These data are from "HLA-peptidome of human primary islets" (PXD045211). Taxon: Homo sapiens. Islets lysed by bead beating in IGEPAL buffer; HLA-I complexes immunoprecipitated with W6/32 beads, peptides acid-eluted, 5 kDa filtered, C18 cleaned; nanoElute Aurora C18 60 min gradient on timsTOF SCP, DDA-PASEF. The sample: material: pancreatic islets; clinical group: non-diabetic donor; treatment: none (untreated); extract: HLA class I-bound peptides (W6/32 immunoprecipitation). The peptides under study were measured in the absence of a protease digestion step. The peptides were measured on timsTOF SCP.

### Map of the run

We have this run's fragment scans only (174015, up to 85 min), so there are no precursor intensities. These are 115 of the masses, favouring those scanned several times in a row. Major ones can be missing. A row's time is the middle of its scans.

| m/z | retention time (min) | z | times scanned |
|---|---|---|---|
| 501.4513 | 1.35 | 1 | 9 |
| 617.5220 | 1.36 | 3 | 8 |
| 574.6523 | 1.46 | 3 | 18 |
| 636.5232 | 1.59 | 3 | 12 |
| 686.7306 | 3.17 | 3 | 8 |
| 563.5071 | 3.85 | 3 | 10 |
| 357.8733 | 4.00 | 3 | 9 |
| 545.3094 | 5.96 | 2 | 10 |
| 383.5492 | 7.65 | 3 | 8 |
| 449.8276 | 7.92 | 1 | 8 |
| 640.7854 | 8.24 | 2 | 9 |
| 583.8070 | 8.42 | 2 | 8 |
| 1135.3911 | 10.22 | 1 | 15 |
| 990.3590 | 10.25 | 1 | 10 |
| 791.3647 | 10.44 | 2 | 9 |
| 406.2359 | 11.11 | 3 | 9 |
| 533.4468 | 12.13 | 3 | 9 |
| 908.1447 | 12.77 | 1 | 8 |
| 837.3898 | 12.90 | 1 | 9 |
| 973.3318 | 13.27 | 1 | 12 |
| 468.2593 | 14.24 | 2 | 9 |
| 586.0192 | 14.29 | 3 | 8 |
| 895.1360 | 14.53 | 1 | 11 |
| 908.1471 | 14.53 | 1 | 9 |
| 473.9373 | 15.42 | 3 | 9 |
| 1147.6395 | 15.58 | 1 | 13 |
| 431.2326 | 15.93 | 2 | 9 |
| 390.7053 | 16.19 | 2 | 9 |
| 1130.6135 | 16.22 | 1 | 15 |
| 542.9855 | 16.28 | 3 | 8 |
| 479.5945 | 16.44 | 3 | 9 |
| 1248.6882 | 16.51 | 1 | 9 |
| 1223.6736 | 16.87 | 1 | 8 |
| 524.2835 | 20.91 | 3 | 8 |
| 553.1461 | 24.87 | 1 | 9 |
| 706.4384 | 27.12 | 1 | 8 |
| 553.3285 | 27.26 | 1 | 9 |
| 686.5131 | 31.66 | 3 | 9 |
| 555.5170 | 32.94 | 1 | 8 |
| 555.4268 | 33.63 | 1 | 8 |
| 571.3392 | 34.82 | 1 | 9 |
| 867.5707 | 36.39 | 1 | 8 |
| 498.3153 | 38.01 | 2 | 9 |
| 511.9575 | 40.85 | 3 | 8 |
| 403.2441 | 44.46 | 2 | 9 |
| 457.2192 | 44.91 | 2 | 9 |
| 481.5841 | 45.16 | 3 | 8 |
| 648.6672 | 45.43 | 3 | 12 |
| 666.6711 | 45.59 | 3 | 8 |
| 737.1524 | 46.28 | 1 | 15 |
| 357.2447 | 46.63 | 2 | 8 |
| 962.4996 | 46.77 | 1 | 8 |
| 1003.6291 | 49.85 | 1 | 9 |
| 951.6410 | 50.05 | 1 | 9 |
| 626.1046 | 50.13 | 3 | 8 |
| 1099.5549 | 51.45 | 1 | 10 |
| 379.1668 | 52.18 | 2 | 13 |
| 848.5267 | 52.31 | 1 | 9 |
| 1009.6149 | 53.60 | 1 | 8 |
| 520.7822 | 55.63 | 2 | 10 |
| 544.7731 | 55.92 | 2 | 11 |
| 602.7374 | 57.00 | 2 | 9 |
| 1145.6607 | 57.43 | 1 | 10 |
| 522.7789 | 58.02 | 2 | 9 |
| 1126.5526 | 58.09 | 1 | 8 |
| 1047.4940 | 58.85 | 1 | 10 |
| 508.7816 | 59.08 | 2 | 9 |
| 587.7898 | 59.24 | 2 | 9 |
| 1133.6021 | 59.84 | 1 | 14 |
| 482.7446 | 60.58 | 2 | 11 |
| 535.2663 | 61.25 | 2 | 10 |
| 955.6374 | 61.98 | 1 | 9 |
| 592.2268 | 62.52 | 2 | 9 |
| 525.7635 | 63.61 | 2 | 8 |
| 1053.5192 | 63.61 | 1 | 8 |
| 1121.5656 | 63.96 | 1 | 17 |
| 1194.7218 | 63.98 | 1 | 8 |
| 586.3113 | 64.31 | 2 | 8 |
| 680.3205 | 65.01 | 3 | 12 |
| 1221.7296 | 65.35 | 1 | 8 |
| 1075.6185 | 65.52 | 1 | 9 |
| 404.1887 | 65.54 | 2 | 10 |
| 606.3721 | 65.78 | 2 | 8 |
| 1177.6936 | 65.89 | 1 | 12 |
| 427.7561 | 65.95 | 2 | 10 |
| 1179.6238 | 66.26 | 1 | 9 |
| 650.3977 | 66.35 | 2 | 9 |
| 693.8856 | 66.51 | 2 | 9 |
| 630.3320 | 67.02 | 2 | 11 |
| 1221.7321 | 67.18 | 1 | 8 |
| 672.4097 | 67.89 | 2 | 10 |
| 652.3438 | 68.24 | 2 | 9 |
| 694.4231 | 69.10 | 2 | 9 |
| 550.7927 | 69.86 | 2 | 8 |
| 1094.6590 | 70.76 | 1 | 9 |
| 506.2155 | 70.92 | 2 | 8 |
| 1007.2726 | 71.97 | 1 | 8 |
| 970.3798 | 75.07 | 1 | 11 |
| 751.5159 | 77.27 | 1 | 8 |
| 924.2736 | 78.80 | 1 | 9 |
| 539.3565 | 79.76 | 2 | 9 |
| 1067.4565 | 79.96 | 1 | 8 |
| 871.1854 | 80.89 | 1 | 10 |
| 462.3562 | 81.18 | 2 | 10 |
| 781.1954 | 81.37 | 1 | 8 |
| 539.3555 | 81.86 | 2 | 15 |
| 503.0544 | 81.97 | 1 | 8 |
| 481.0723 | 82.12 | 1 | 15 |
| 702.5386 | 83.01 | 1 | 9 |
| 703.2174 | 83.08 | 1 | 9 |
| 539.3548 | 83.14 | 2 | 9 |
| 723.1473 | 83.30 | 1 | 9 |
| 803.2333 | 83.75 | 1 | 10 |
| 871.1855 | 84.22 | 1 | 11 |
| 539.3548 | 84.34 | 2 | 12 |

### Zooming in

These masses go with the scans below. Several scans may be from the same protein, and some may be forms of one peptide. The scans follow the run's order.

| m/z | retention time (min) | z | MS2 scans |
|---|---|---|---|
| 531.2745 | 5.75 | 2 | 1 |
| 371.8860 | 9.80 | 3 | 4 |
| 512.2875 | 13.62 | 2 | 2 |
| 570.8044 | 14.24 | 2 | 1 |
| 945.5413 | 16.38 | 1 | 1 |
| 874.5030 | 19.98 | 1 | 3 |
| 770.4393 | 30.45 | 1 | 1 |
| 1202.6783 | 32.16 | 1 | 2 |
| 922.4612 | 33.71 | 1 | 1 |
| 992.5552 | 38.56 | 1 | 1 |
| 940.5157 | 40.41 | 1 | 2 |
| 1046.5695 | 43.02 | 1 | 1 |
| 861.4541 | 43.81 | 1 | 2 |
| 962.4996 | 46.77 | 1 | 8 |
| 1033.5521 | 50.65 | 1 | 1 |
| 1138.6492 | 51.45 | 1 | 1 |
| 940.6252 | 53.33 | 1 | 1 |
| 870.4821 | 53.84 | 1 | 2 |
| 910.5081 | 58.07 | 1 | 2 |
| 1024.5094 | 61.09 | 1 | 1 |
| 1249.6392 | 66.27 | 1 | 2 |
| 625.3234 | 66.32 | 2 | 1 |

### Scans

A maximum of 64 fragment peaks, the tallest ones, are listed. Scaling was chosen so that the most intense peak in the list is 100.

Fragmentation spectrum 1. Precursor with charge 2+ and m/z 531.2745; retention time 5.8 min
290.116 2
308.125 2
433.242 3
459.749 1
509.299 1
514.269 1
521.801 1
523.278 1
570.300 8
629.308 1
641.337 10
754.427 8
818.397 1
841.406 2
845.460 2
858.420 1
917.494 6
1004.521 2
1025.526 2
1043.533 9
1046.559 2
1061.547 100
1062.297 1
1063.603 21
ID: GSYLAHTQGK
Chance of being right: 99%
Protein: Splicing factor 3A subunit 2 (SF3A2, Q15428)
Peak assignments:
mz,ion
290.116,b3-H2O
308.125,b3
433.242,y4
570.300,y5
629.308,b6
641.337,y6
754.427,y7
841.406,b8-NH3
858.420,b8
917.494,y8
1004.521,y9
1061.547,precursor

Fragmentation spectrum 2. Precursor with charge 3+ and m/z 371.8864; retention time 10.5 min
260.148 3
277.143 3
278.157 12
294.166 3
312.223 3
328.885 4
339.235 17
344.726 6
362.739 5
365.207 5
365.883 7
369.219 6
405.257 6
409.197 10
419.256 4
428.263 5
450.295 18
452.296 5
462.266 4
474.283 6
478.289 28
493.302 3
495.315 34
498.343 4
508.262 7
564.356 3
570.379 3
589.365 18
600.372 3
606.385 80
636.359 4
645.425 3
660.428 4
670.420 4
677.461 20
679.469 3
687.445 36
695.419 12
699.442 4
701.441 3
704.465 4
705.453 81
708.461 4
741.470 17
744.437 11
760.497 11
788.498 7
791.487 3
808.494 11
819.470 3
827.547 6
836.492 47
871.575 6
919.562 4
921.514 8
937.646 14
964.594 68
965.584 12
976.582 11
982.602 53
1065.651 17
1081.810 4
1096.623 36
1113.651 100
ID: HRALKVMKM
Chance of being right: 99%
Protein: Translocation protein SEC62 (SEC62, Q99442)
Peak assignments:
mz,ion
260.148,y2-H2O
277.143,b2-NH3
278.157,y2
294.166,b2
365.207,b3
365.883,precursor-H2O 3+
409.197,y3
450.295,a4
474.283,b8-NH3 2+
478.289,b4
508.262,y4
589.365,b5-NH3
606.385,b5
636.359,y5
677.461,a6
687.445,b6-H2O
705.453,b6
808.494,a7
819.470,b7-NH3
836.492,b7
964.594,b8
965.584,b8 isotope
976.582,y8
1113.651,precursor

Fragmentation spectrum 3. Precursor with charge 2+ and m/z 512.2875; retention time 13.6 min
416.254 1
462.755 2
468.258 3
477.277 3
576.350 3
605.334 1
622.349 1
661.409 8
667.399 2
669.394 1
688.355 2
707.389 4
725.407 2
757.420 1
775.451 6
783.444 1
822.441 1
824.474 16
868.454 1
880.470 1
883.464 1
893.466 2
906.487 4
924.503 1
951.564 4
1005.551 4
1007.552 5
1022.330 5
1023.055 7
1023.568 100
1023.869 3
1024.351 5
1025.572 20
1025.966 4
ID: AQYGKKVMV
Chance of being right: 90%
Protein: Thioredoxin reductase 1, cytoplasmic (TXNRD1, Q16881)
Peak assignments:
mz,ion
468.258,y8-NH3 2+
661.409,y6
757.420,b7-H2O
775.451,b7
824.474,y7
906.487,b8
1023.568,precursor

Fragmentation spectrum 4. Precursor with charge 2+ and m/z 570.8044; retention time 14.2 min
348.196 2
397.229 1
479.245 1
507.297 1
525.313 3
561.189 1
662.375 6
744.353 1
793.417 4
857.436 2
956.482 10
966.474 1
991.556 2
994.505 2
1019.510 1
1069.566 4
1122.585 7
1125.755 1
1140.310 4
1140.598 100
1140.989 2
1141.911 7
ID: ALYMHQLHK
Chance of being right: 99%
Protein: Autophagy-related protein 9A (ATG9A, Q7Z3C6)
Peak assignments:
mz,ion
348.196,b3
525.313,y4
662.375,y5
744.353,b6
793.417,y6
857.436,b7
956.482,y7
994.505,b8
1069.566,y8
1140.598,precursor

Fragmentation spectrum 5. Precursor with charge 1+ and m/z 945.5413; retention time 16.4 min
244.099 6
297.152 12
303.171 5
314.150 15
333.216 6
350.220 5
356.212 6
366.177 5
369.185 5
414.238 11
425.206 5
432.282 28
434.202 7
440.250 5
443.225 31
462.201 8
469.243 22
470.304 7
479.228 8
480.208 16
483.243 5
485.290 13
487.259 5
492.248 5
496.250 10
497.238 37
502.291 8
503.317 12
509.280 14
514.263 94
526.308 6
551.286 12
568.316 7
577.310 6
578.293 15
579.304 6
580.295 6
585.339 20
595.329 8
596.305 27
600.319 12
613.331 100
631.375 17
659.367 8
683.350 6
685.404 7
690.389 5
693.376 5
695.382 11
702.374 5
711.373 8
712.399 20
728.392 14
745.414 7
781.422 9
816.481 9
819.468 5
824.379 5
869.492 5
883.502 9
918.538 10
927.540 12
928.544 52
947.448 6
ID: SLNQAVVSK
Chance of being right: 99%
Protein: COP9 signalosome complex subunit 2 (COPS2, P61201)
Peak assignments:
mz,ion
314.150,int NQA
333.216,y3
432.282,y4
443.225,b4
496.250,b5-H2O
497.238,b5-NH3
503.317,y5
514.263,b5
585.339,a6
596.305,b6-NH3
613.331,b6
631.375,y6
712.399,b7
728.392,y7-NH3
745.414,y7
781.422,b8-H2O

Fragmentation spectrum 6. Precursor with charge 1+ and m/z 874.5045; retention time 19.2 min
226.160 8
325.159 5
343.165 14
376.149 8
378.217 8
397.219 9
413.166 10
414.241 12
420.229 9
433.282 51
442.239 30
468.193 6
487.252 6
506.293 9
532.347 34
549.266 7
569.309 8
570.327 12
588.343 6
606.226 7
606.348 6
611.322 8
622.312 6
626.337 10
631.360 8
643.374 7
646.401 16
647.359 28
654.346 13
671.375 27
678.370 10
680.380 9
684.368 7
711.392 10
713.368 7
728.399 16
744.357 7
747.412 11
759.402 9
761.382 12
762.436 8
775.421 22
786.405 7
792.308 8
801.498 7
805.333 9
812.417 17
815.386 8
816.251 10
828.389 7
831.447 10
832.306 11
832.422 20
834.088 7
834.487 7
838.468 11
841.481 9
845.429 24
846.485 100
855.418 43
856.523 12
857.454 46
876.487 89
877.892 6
ID: VQDVKTGK
Chance of being right: 99%
Protein: Major vault protein (MVP, Q14764)
Peak assignments:
mz,ion
343.165,b3
414.241,a4
433.282,y4
442.239,b4
532.347,y5
570.327,b5
643.374,a6
647.359,y6
654.346,b6-NH3
671.375,b6
711.392,b7-NH3
728.399,b7
775.421,y7
857.454,precursor-NH3

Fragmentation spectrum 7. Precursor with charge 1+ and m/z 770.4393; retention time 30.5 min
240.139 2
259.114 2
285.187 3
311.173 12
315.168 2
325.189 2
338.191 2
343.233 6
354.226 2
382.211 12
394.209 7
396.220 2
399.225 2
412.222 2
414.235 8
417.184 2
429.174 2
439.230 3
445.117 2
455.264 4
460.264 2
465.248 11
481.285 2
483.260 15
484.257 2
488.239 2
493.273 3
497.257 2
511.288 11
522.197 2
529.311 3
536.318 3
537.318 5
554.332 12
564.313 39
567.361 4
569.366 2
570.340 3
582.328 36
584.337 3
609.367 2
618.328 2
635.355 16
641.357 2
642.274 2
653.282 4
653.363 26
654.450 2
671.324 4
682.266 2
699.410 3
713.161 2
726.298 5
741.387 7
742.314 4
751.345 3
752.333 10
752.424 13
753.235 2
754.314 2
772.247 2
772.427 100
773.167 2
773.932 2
ID: APAAATVAV
Chance of being right: 99%
Protein: Zinc finger RNA-binding protein (ZFR, Q96KR1)
Peak assignments:
mz,ion
240.139,b3
311.173,b4
315.168,int AAAT
382.211,b5
412.222,int PAAAT
455.264,a6
465.248,b6-H2O
483.260,b6
484.257,b6 isotope
511.288,int PAAATV
554.332,a7
564.313,b7-H2O
582.328,b7
584.337,y7-H2O
635.355,b8-H2O
653.363,b8
699.410,y8
752.424,precursor-H2O

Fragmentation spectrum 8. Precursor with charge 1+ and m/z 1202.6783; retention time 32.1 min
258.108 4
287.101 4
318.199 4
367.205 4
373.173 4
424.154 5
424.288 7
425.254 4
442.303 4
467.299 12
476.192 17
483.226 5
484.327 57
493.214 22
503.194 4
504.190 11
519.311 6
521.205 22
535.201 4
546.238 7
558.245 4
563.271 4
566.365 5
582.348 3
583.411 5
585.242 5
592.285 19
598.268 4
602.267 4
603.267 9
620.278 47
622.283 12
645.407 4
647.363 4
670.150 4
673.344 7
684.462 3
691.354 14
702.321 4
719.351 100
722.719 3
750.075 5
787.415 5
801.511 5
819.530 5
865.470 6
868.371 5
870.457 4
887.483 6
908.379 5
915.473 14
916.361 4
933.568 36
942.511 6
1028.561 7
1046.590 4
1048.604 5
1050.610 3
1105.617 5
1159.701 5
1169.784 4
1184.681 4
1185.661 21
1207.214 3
ID: PGDNHVVPVLR
Chance of being right: 99%
Protein: Major vault protein (MVP, Q14764)
Peak assignments:
mz,ion
287.101,int GDN
424.154,int GDNH
484.327,y4
493.214,a5
503.194,b5-H2O
504.190,b5-NH3
521.205,b5
566.365,y5-NH3
592.285,a6
602.267,b6-H2O
603.267,b6-NH3
620.278,b6
691.354,a7
702.321,b7-NH3
719.351,b7
819.530,y7
887.483,a9
915.473,b9
933.568,y8
1028.561,b10
1048.604,y9
1105.617,y10
1184.681,precursor-H2O
1185.661,precursor-NH3

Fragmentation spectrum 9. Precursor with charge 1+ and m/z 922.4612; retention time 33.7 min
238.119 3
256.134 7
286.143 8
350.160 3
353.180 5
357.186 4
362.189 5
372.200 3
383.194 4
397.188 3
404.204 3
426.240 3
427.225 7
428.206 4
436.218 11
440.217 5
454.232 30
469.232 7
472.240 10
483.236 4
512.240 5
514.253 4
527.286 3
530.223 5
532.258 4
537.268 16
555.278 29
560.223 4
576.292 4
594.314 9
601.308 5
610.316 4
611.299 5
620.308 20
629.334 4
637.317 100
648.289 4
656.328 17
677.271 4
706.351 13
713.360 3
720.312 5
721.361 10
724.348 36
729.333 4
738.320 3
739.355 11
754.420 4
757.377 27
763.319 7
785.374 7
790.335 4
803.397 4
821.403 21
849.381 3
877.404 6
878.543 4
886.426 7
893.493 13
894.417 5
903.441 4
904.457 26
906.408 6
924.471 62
ID: TPSPATTTF
Chance of being right: 99%
Protein: Zinc finger RNA-binding protein (ZFR, Q96KR1)
Peak assignments:
mz,ion
238.119,int SPA-H2O
256.134,int SPA
286.143,b3
353.180,int PSPA
383.194,b4
426.240,a5
436.218,b5-H2O
454.232,b5
469.232,y4
472.240,int PATTT
527.286,a6
537.268,b6-H2O
555.278,b6
637.317,y6
656.328,b7
706.351,y7-H2O
724.348,y7
739.355,b8-H2O
757.377,b8
803.397,y8-H2O
821.403,y8
904.457,precursor-H2O

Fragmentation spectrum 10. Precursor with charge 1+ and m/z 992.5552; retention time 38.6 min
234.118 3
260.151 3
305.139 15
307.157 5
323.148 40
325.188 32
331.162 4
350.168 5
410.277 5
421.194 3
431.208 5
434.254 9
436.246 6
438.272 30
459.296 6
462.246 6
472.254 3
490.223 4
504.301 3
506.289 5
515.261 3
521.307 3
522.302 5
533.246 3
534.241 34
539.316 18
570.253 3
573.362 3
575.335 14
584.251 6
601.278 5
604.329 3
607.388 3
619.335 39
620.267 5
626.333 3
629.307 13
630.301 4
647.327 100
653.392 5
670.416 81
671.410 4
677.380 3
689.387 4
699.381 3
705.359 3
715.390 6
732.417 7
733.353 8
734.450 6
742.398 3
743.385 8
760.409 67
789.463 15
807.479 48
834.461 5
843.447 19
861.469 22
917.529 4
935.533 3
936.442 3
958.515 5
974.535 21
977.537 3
ID: GQHPNIITL
Chance of being right: 99%
Protein: Ribosomal protein S6 kinase alpha-3 (RPS6KA3, P51812) (or a close relative)
Peak assignments:
mz,ion
323.148,b3
325.188,int PNI
438.272,int PNII
462.246,int HPNI
534.241,b5
539.316,int PNIIT
573.362,y5
619.335,a6
629.307,b6-H2O
630.301,b6-NH3
647.327,b6
653.392,y6-NH3
670.416,y6
671.410,y6 isotope
732.417,a7
742.398,b7-H2O
743.385,b7-NH3
760.409,b7
789.463,y7-H2O
807.479,y7
843.447,b8-H2O
861.469,b8
917.529,y8-H2O
935.533,y8
974.535,precursor-H2O

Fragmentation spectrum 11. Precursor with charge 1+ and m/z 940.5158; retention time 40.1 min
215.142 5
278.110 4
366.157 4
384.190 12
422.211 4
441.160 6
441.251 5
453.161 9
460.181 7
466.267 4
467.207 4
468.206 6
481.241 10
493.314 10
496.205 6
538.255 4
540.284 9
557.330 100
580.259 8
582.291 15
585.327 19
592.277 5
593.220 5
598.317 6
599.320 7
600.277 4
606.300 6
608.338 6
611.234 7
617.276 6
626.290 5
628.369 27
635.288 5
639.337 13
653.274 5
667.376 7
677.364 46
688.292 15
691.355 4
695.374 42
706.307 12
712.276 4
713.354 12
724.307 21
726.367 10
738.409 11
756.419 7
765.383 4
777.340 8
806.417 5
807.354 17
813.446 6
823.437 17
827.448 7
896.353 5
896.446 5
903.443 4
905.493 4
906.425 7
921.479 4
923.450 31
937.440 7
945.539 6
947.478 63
ID: SPQAPTLQV
Chance of being right: 99%
Protein: Sterol regulatory element-binding protein 2 (SREBF2, Q12772)
Peak assignments:
mz,ion
215.142,int TL
384.190,b4
481.241,b5
557.330,y5
582.291,b6
608.338,int PQAPTL
628.369,y6
667.376,a7
677.364,b7-H2O
695.374,b7
738.409,y7-H2O
756.419,y7
806.417,b8-NH3
823.437,b8

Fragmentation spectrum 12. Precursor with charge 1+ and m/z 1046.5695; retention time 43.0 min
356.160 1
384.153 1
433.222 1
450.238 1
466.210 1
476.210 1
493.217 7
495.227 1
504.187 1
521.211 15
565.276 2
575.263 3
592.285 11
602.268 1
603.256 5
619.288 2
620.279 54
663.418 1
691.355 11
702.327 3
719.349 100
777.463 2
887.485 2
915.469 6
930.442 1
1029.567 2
Against scan 8, this peptide measures about 156.11 Da lighter. Shared peaks include that scan's b5, b6, b7 and b9. Moved by the same mass: that scan's y7 to 663.418 (y6 here), y8 to 777.463 (y7 here).
ID: PGDNHVVPVL
Chance of being right: 99%
Protein: Major vault protein (MVP, Q14764)
Peak assignments:
mz,ion
356.160,a4
384.153,b4
466.210,int DNHV
493.217,a5
504.187,b5-NH3
521.211,b5
592.285,a6
602.268,b6-H2O
603.256,b6-NH3
620.279,b6
663.418,y6
691.355,a7
702.327,b7-NH3
719.349,b7
777.463,y7
887.485,a9
915.469,b9

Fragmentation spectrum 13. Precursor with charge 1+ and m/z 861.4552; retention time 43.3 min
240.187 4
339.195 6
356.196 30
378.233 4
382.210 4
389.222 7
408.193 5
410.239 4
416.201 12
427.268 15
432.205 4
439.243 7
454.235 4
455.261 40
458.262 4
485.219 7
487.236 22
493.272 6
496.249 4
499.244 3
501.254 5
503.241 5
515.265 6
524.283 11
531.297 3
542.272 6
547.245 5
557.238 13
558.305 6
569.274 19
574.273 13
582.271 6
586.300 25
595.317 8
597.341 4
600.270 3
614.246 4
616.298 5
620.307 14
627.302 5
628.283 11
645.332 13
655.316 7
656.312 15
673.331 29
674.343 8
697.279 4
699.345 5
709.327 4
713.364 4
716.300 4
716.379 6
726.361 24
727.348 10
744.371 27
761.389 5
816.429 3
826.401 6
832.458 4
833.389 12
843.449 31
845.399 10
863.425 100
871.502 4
ID: AVANVMSAV
Chance of being right: 99%
Protein: Cytochrome P450 1B1 (CYP1B1, Q16678)
Peak assignments:
mz,ion
356.196,b4
416.201,int ANVM
427.268,a5
455.261,b5
558.305,a6
569.274,b6-NH3
586.300,b6
620.307,y6
645.332,a7
655.316,b7-H2O
656.312,b7-NH3
673.331,b7
674.343,b7 isotope
716.379,a8
726.361,b8-H2O
727.348,b8-NH3
744.371,b8

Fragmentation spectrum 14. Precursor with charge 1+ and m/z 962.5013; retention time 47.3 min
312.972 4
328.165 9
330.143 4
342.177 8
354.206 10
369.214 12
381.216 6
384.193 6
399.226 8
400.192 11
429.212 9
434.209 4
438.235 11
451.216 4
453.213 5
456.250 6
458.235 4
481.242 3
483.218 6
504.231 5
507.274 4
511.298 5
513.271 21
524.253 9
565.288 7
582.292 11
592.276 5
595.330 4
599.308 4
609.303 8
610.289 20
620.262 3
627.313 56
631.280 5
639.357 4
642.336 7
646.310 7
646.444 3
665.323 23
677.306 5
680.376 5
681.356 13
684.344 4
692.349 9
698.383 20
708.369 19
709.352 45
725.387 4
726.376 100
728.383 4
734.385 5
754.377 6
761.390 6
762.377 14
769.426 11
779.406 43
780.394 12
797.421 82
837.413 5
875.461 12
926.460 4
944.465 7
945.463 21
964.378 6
ID: SPLTGGNVAF
Chance of being right: 99%
Protein: Laminin subunit gamma-1 (LAMC1, P11047)
Peak assignments:
mz,ion
328.165,int GGNV
330.143,int TGGN
342.177,int GNVA
369.214,int PLTG
399.226,b4
438.235,b5-H2O
456.250,b5
507.274,y5
513.271,b6
609.303,b7-H2O
610.289,b7-NH3
627.313,b7
665.323,y7
698.383,a8
708.369,b8-H2O
709.352,b8-NH3
726.376,b8
761.390,y8-NH3
769.426,a9
779.406,b9-H2O
780.394,b9-NH3
797.421,b9
875.461,y9
944.465,precursor-H2O
945.463,precursor-NH3

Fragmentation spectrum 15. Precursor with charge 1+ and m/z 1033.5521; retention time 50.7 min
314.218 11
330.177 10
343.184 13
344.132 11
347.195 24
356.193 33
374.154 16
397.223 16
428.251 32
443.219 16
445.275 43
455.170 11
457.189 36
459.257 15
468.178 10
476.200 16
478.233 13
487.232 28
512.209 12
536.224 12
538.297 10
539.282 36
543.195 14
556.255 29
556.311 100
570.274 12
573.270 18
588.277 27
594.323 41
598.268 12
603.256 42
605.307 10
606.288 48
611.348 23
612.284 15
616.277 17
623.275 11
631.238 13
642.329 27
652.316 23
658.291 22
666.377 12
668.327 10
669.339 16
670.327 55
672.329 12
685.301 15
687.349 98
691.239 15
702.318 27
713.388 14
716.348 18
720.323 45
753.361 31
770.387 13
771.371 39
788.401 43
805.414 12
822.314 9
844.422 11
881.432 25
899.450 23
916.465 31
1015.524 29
ID: SLINQMTQV
Chance of being right: 99%
Protein: Inositol polyphosphate-4-phosphatase type I A (INPP4A, Q96PE3)
Peak assignments:
mz,ion
347.195,y3
356.193,int INQ
374.154,int NQM
428.251,b4
478.233,y4
487.232,int INQM
538.297,b5-H2O
539.282,b5-NH3
556.311,b5
588.277,y5-H2O
606.288,y5
669.339,b6-H2O
670.327,b6-NH3
687.349,b6
702.318,y6-H2O
720.323,y6
770.387,b7-H2O
771.371,b7-NH3
788.401,b7
899.450,b8-NH3
916.465,b8
1015.524,precursor-H2O

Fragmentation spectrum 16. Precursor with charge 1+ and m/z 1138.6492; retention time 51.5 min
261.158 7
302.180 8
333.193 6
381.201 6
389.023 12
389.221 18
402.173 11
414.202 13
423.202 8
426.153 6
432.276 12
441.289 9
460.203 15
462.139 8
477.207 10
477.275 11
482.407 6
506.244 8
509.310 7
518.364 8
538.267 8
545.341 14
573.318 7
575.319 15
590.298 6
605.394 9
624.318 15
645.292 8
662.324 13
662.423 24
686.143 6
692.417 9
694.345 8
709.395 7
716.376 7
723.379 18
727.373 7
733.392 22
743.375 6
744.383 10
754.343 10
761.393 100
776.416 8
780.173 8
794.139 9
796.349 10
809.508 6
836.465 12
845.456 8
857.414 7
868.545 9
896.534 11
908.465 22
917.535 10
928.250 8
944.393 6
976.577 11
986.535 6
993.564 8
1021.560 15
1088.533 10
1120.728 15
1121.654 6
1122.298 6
ID: GQGSFGKVFLV
Chance of being right: 99%
Protein: Ribosomal protein S6 kinase alpha-3 (RPS6KA3, P51812) (or a close relative)
Peak assignments:
mz,ion
333.193,int FGK
477.207,b5
605.394,y5
645.292,b7-NH3
662.324,b7
662.423,y6
733.392,a8
743.375,b8-H2O
744.383,b8-NH3
761.393,b8
809.508,y7
896.534,y8
908.465,b9
993.564,a10
1021.560,b10

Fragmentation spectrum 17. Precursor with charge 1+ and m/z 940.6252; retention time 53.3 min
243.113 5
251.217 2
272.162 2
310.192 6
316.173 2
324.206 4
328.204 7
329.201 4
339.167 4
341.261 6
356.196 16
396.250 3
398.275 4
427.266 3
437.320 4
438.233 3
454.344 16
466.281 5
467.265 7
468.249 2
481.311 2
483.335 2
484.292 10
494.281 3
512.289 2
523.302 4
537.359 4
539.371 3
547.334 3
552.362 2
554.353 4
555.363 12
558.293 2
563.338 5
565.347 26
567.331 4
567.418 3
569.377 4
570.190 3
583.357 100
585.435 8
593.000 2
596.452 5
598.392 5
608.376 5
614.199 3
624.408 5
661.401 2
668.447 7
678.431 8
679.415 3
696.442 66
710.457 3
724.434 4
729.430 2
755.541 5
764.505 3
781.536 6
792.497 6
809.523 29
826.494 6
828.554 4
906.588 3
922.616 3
ID: ANGIKVLLI
Chance of being right: 99%
Protein: Insulin-degrading enzyme (IDE, P14735)
Peak assignments:
mz,ion
243.113,b3
328.204,a4
339.167,b4-NH3
341.261,int IKV
356.196,b4
398.275,int GIKV
454.344,int IKVL
466.281,b5-H2O
467.265,b5-NH3
484.292,b5
555.363,a6
565.347,b6-H2O
583.357,b6
585.435,y5
668.447,a7
678.431,b7-H2O
679.415,b7-NH3
696.442,b7
755.541,y7
781.536,a8
792.497,b8-NH3
809.523,b8
922.616,precursor-H2O

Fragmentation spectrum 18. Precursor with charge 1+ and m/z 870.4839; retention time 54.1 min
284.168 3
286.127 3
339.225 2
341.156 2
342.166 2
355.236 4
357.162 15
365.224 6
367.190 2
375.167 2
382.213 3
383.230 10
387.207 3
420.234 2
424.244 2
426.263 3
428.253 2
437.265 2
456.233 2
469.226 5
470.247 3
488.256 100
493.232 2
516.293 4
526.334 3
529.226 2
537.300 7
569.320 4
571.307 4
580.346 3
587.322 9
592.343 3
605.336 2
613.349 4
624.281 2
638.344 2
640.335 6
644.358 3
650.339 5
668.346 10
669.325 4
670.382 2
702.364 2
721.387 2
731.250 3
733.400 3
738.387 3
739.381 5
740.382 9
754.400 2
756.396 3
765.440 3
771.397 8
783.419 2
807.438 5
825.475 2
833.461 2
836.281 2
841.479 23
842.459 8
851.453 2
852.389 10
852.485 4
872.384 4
ID: VPSVPGMAL
Chance of being right: 99%
Protein: 2'-5'-oligoadenylate synthase 3 (OAS3, Q9Y6K5)
Peak assignments:
mz,ion
286.127,int PGM
355.236,a4
357.162,int PGMA
365.224,b4-H2O
383.230,b4
488.256,y5
537.300,b6
587.322,y6
650.339,b7-H2O
668.346,b7
739.381,b8
771.397,y8

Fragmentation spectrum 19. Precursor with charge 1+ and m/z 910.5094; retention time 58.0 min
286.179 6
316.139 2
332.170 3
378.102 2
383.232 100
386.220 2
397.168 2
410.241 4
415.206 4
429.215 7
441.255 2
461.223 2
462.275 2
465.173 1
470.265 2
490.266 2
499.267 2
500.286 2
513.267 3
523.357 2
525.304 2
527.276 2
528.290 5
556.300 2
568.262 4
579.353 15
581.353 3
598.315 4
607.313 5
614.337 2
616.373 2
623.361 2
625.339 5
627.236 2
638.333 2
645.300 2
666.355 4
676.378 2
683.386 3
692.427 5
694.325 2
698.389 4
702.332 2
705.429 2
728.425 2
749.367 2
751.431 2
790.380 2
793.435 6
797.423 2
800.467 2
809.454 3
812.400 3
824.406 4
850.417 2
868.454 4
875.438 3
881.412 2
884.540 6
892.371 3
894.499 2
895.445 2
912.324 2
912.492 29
ID: SMLPVPPAV
Chance of being right: 99%
Protein: E3 ubiquitin-protein ligase RNF38 (RNF38, Q9H0F5)
Peak assignments:
mz,ion
286.179,y3
332.170,b3
383.232,y4
429.215,b4
441.255,int MLPV
462.275,int PVPPA
528.290,b5
579.353,y6
625.339,b6
692.427,y7
793.435,b8

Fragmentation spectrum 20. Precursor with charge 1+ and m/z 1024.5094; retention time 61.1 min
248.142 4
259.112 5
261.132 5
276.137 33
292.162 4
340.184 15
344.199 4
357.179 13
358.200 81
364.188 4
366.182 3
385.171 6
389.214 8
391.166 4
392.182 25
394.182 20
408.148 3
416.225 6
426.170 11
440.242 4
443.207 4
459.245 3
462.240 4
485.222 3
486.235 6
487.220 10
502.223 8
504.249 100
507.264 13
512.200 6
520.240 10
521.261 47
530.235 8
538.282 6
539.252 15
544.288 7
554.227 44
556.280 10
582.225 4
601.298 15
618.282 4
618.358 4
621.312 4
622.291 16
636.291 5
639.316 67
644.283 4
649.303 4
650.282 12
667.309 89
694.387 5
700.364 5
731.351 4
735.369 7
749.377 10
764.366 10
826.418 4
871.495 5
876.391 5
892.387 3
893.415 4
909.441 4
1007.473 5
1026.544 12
ID: FQIDYPEI
Chance of being right: 99%
Protein: Splicing factor 3A subunit 2 (SF3A2, Q15428)
Peak assignments:
mz,ion
248.142,a2
276.137,b2
340.184,y3-H2O
357.179,int QID
358.200,y3
392.182,int IDY
486.235,b4-H2O
487.220,b4-NH3
504.249,b4
520.240,int QIDY
521.261,y4
618.282,y5-H2O
636.291,y5
639.316,a5
649.303,b5-H2O
650.282,b5-NH3
667.309,b5
749.377,y6
764.366,b6
876.391,b7-NH3
893.415,b7
1007.473,precursor-NH3

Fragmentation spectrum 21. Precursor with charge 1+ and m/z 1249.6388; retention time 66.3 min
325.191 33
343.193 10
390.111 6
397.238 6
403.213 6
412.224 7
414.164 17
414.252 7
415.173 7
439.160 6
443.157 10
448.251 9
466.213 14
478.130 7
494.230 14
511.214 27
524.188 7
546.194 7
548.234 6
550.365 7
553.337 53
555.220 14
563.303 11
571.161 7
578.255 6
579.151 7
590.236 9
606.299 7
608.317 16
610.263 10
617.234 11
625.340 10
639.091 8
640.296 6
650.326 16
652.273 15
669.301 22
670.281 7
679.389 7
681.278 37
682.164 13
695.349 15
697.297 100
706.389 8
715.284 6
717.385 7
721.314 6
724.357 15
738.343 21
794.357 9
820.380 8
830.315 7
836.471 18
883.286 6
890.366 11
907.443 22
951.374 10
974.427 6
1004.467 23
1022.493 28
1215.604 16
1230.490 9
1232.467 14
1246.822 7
ID: SPNDPWPLNPL
Chance of being right: 99%
Protein: Cytochrome P450 1B1 (CYP1B1, Q16678)
Peak assignments:
mz,ion
325.191,y3-H2O
343.193,y3
414.164,b4
415.173,b4 isotope
511.214,b5
553.337,y5
608.317,int PWPLN
610.263,int PNDPW
669.301,a6
697.297,b6
794.357,b7
836.471,y7
907.443,b8
1004.467,b9-NH3

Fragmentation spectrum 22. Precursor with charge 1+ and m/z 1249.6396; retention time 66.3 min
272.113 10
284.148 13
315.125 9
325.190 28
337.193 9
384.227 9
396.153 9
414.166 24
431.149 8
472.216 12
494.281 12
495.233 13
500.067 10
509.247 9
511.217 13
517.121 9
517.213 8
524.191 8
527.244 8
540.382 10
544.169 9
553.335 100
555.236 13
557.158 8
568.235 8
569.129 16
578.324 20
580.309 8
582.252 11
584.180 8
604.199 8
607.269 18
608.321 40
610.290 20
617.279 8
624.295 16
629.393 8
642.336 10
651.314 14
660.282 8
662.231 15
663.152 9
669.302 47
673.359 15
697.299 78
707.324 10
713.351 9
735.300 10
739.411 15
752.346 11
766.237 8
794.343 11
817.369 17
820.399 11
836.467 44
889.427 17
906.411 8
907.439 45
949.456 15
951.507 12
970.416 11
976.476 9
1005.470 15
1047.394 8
Same precursor as scan 21 and at about the same time. Shared peaks include scan 21's b4, b5, b6, b7, b8, y5 and y7.
ID: SPNDPWPLNPL
Chance of being right: 99%
Protein: Cytochrome P450 1B1 (CYP1B1, Q16678)
Peak assignments:
mz,ion
325.190,y3-H2O
414.166,b4
494.281,int PWPL
511.217,b5
553.335,y5
608.321,int PWPLN
669.302,a6
697.299,b6
707.324,int PNDPWP
739.411,y6
794.343,b7
836.467,y7
889.427,b8-H2O
907.439,b8
951.507,y8

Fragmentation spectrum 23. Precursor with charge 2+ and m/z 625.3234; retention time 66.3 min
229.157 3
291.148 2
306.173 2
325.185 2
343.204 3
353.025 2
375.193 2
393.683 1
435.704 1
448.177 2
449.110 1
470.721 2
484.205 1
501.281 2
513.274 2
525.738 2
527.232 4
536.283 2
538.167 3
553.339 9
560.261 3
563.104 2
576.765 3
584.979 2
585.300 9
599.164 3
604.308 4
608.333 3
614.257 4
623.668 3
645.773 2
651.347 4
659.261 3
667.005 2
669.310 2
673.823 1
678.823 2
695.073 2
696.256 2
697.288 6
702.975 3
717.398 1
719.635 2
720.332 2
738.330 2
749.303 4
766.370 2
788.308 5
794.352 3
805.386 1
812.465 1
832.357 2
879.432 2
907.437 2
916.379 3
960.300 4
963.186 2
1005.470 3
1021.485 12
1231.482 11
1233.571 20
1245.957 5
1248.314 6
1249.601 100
Same neutral mass as scan 22, in a different charge state and at about the same time. Recurring here: scan 22's b7, b8 and y5.
ID: SPNDPWPLNPL
Chance of being right: 90%
Protein: Cytochrome P450 1B1 (CYP1B1, Q16678)
Peak assignments:
mz,ion
229.157,y2
325.185,y3-H2O
343.204,y3
553.339,y5
794.352,b7
879.432,a8
907.437,b8
1021.485,b9

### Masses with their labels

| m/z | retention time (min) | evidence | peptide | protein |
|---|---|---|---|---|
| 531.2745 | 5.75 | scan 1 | GSYLAHTQGK | SF3A2 |
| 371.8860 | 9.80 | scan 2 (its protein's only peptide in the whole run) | HRALKVMKM | SEC62 (rests on one peptide) |
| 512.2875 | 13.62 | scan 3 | AQYGKKVMV | TXNRD1 |
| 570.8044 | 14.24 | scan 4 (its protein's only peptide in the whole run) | ALYMHQLHK | ATG9A (rests on one peptide) |
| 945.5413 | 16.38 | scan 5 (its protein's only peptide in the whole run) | SLNQAVVSK | COPS2 (rests on one peptide) |
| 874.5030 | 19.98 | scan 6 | VQDVKTGK | MVP |
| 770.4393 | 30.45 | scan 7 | APAAATVAV | ZFR |
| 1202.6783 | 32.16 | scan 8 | PGDNHVVPVLR | MVP |
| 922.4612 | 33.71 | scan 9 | TPSPATTTF | ZFR |
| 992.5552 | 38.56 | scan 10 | GQHPNIITL | RPS6KA3 (or a close relative) |
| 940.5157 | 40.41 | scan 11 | SPQAPTLQV | SREBF2 |
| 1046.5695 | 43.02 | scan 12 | PGDNHVVPVL | MVP |
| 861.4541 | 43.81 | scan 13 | AVANVMSAV | CYP1B1 |
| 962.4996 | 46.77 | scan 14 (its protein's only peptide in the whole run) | SPLTGGNVAF | LAMC1 (rests on one peptide) |
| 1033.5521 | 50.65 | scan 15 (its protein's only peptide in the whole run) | SLINQMTQV | INPP4A (rests on one peptide) |
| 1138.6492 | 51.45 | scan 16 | GQGSFGKVFLV | RPS6KA3 (or a close relative) |
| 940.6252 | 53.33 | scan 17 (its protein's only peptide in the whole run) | ANGIKVLLI | IDE (rests on one peptide) |
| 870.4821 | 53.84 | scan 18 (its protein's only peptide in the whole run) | VPSVPGMAL | OAS3 (rests on one peptide) |
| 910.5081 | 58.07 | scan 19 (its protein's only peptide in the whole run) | SMLPVPPAV | RNF38 (rests on one peptide) |
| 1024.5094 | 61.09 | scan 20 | FQIDYPEI | SF3A2 |
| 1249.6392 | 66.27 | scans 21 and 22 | SPNDPWPLNPL | CYP1B1 |
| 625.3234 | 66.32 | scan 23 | SPNDPWPLNPL | CYP1B1 |

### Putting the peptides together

- Scans 1 and 20: 2 peptides of Splicing factor 3A subunit 2 (SF3A2, Q15428). These scans cover residues 67-76 and 134-141 of its 464 residues.
- Scans 6, 8 and 12: 3 peptides of Major vault protein (MVP, Q14764). These scans cover residues 390-397 and 883-893 of its 893 residues.
- Scans 7 and 9: 2 peptides of Zinc finger RNA-binding protein (ZFR, Q96KR1). These scans cover residues 81-89 and 217-225 of its 1074 residues.
- Scans 10 and 16: 2 peptides of Ribosomal protein S6 kinase alpha-3 (RPS6KA3, P51812). These scans cover residues 75-85 and 471-479 of its 740 residues. Each could also come from a close relative.
- Scans 13, 21, 22 and 23: 2 peptides of Cytochrome P450 1B1 (CYP1B1, Q16678). These scans cover residues 6-16 and 200-208 of its 543 residues.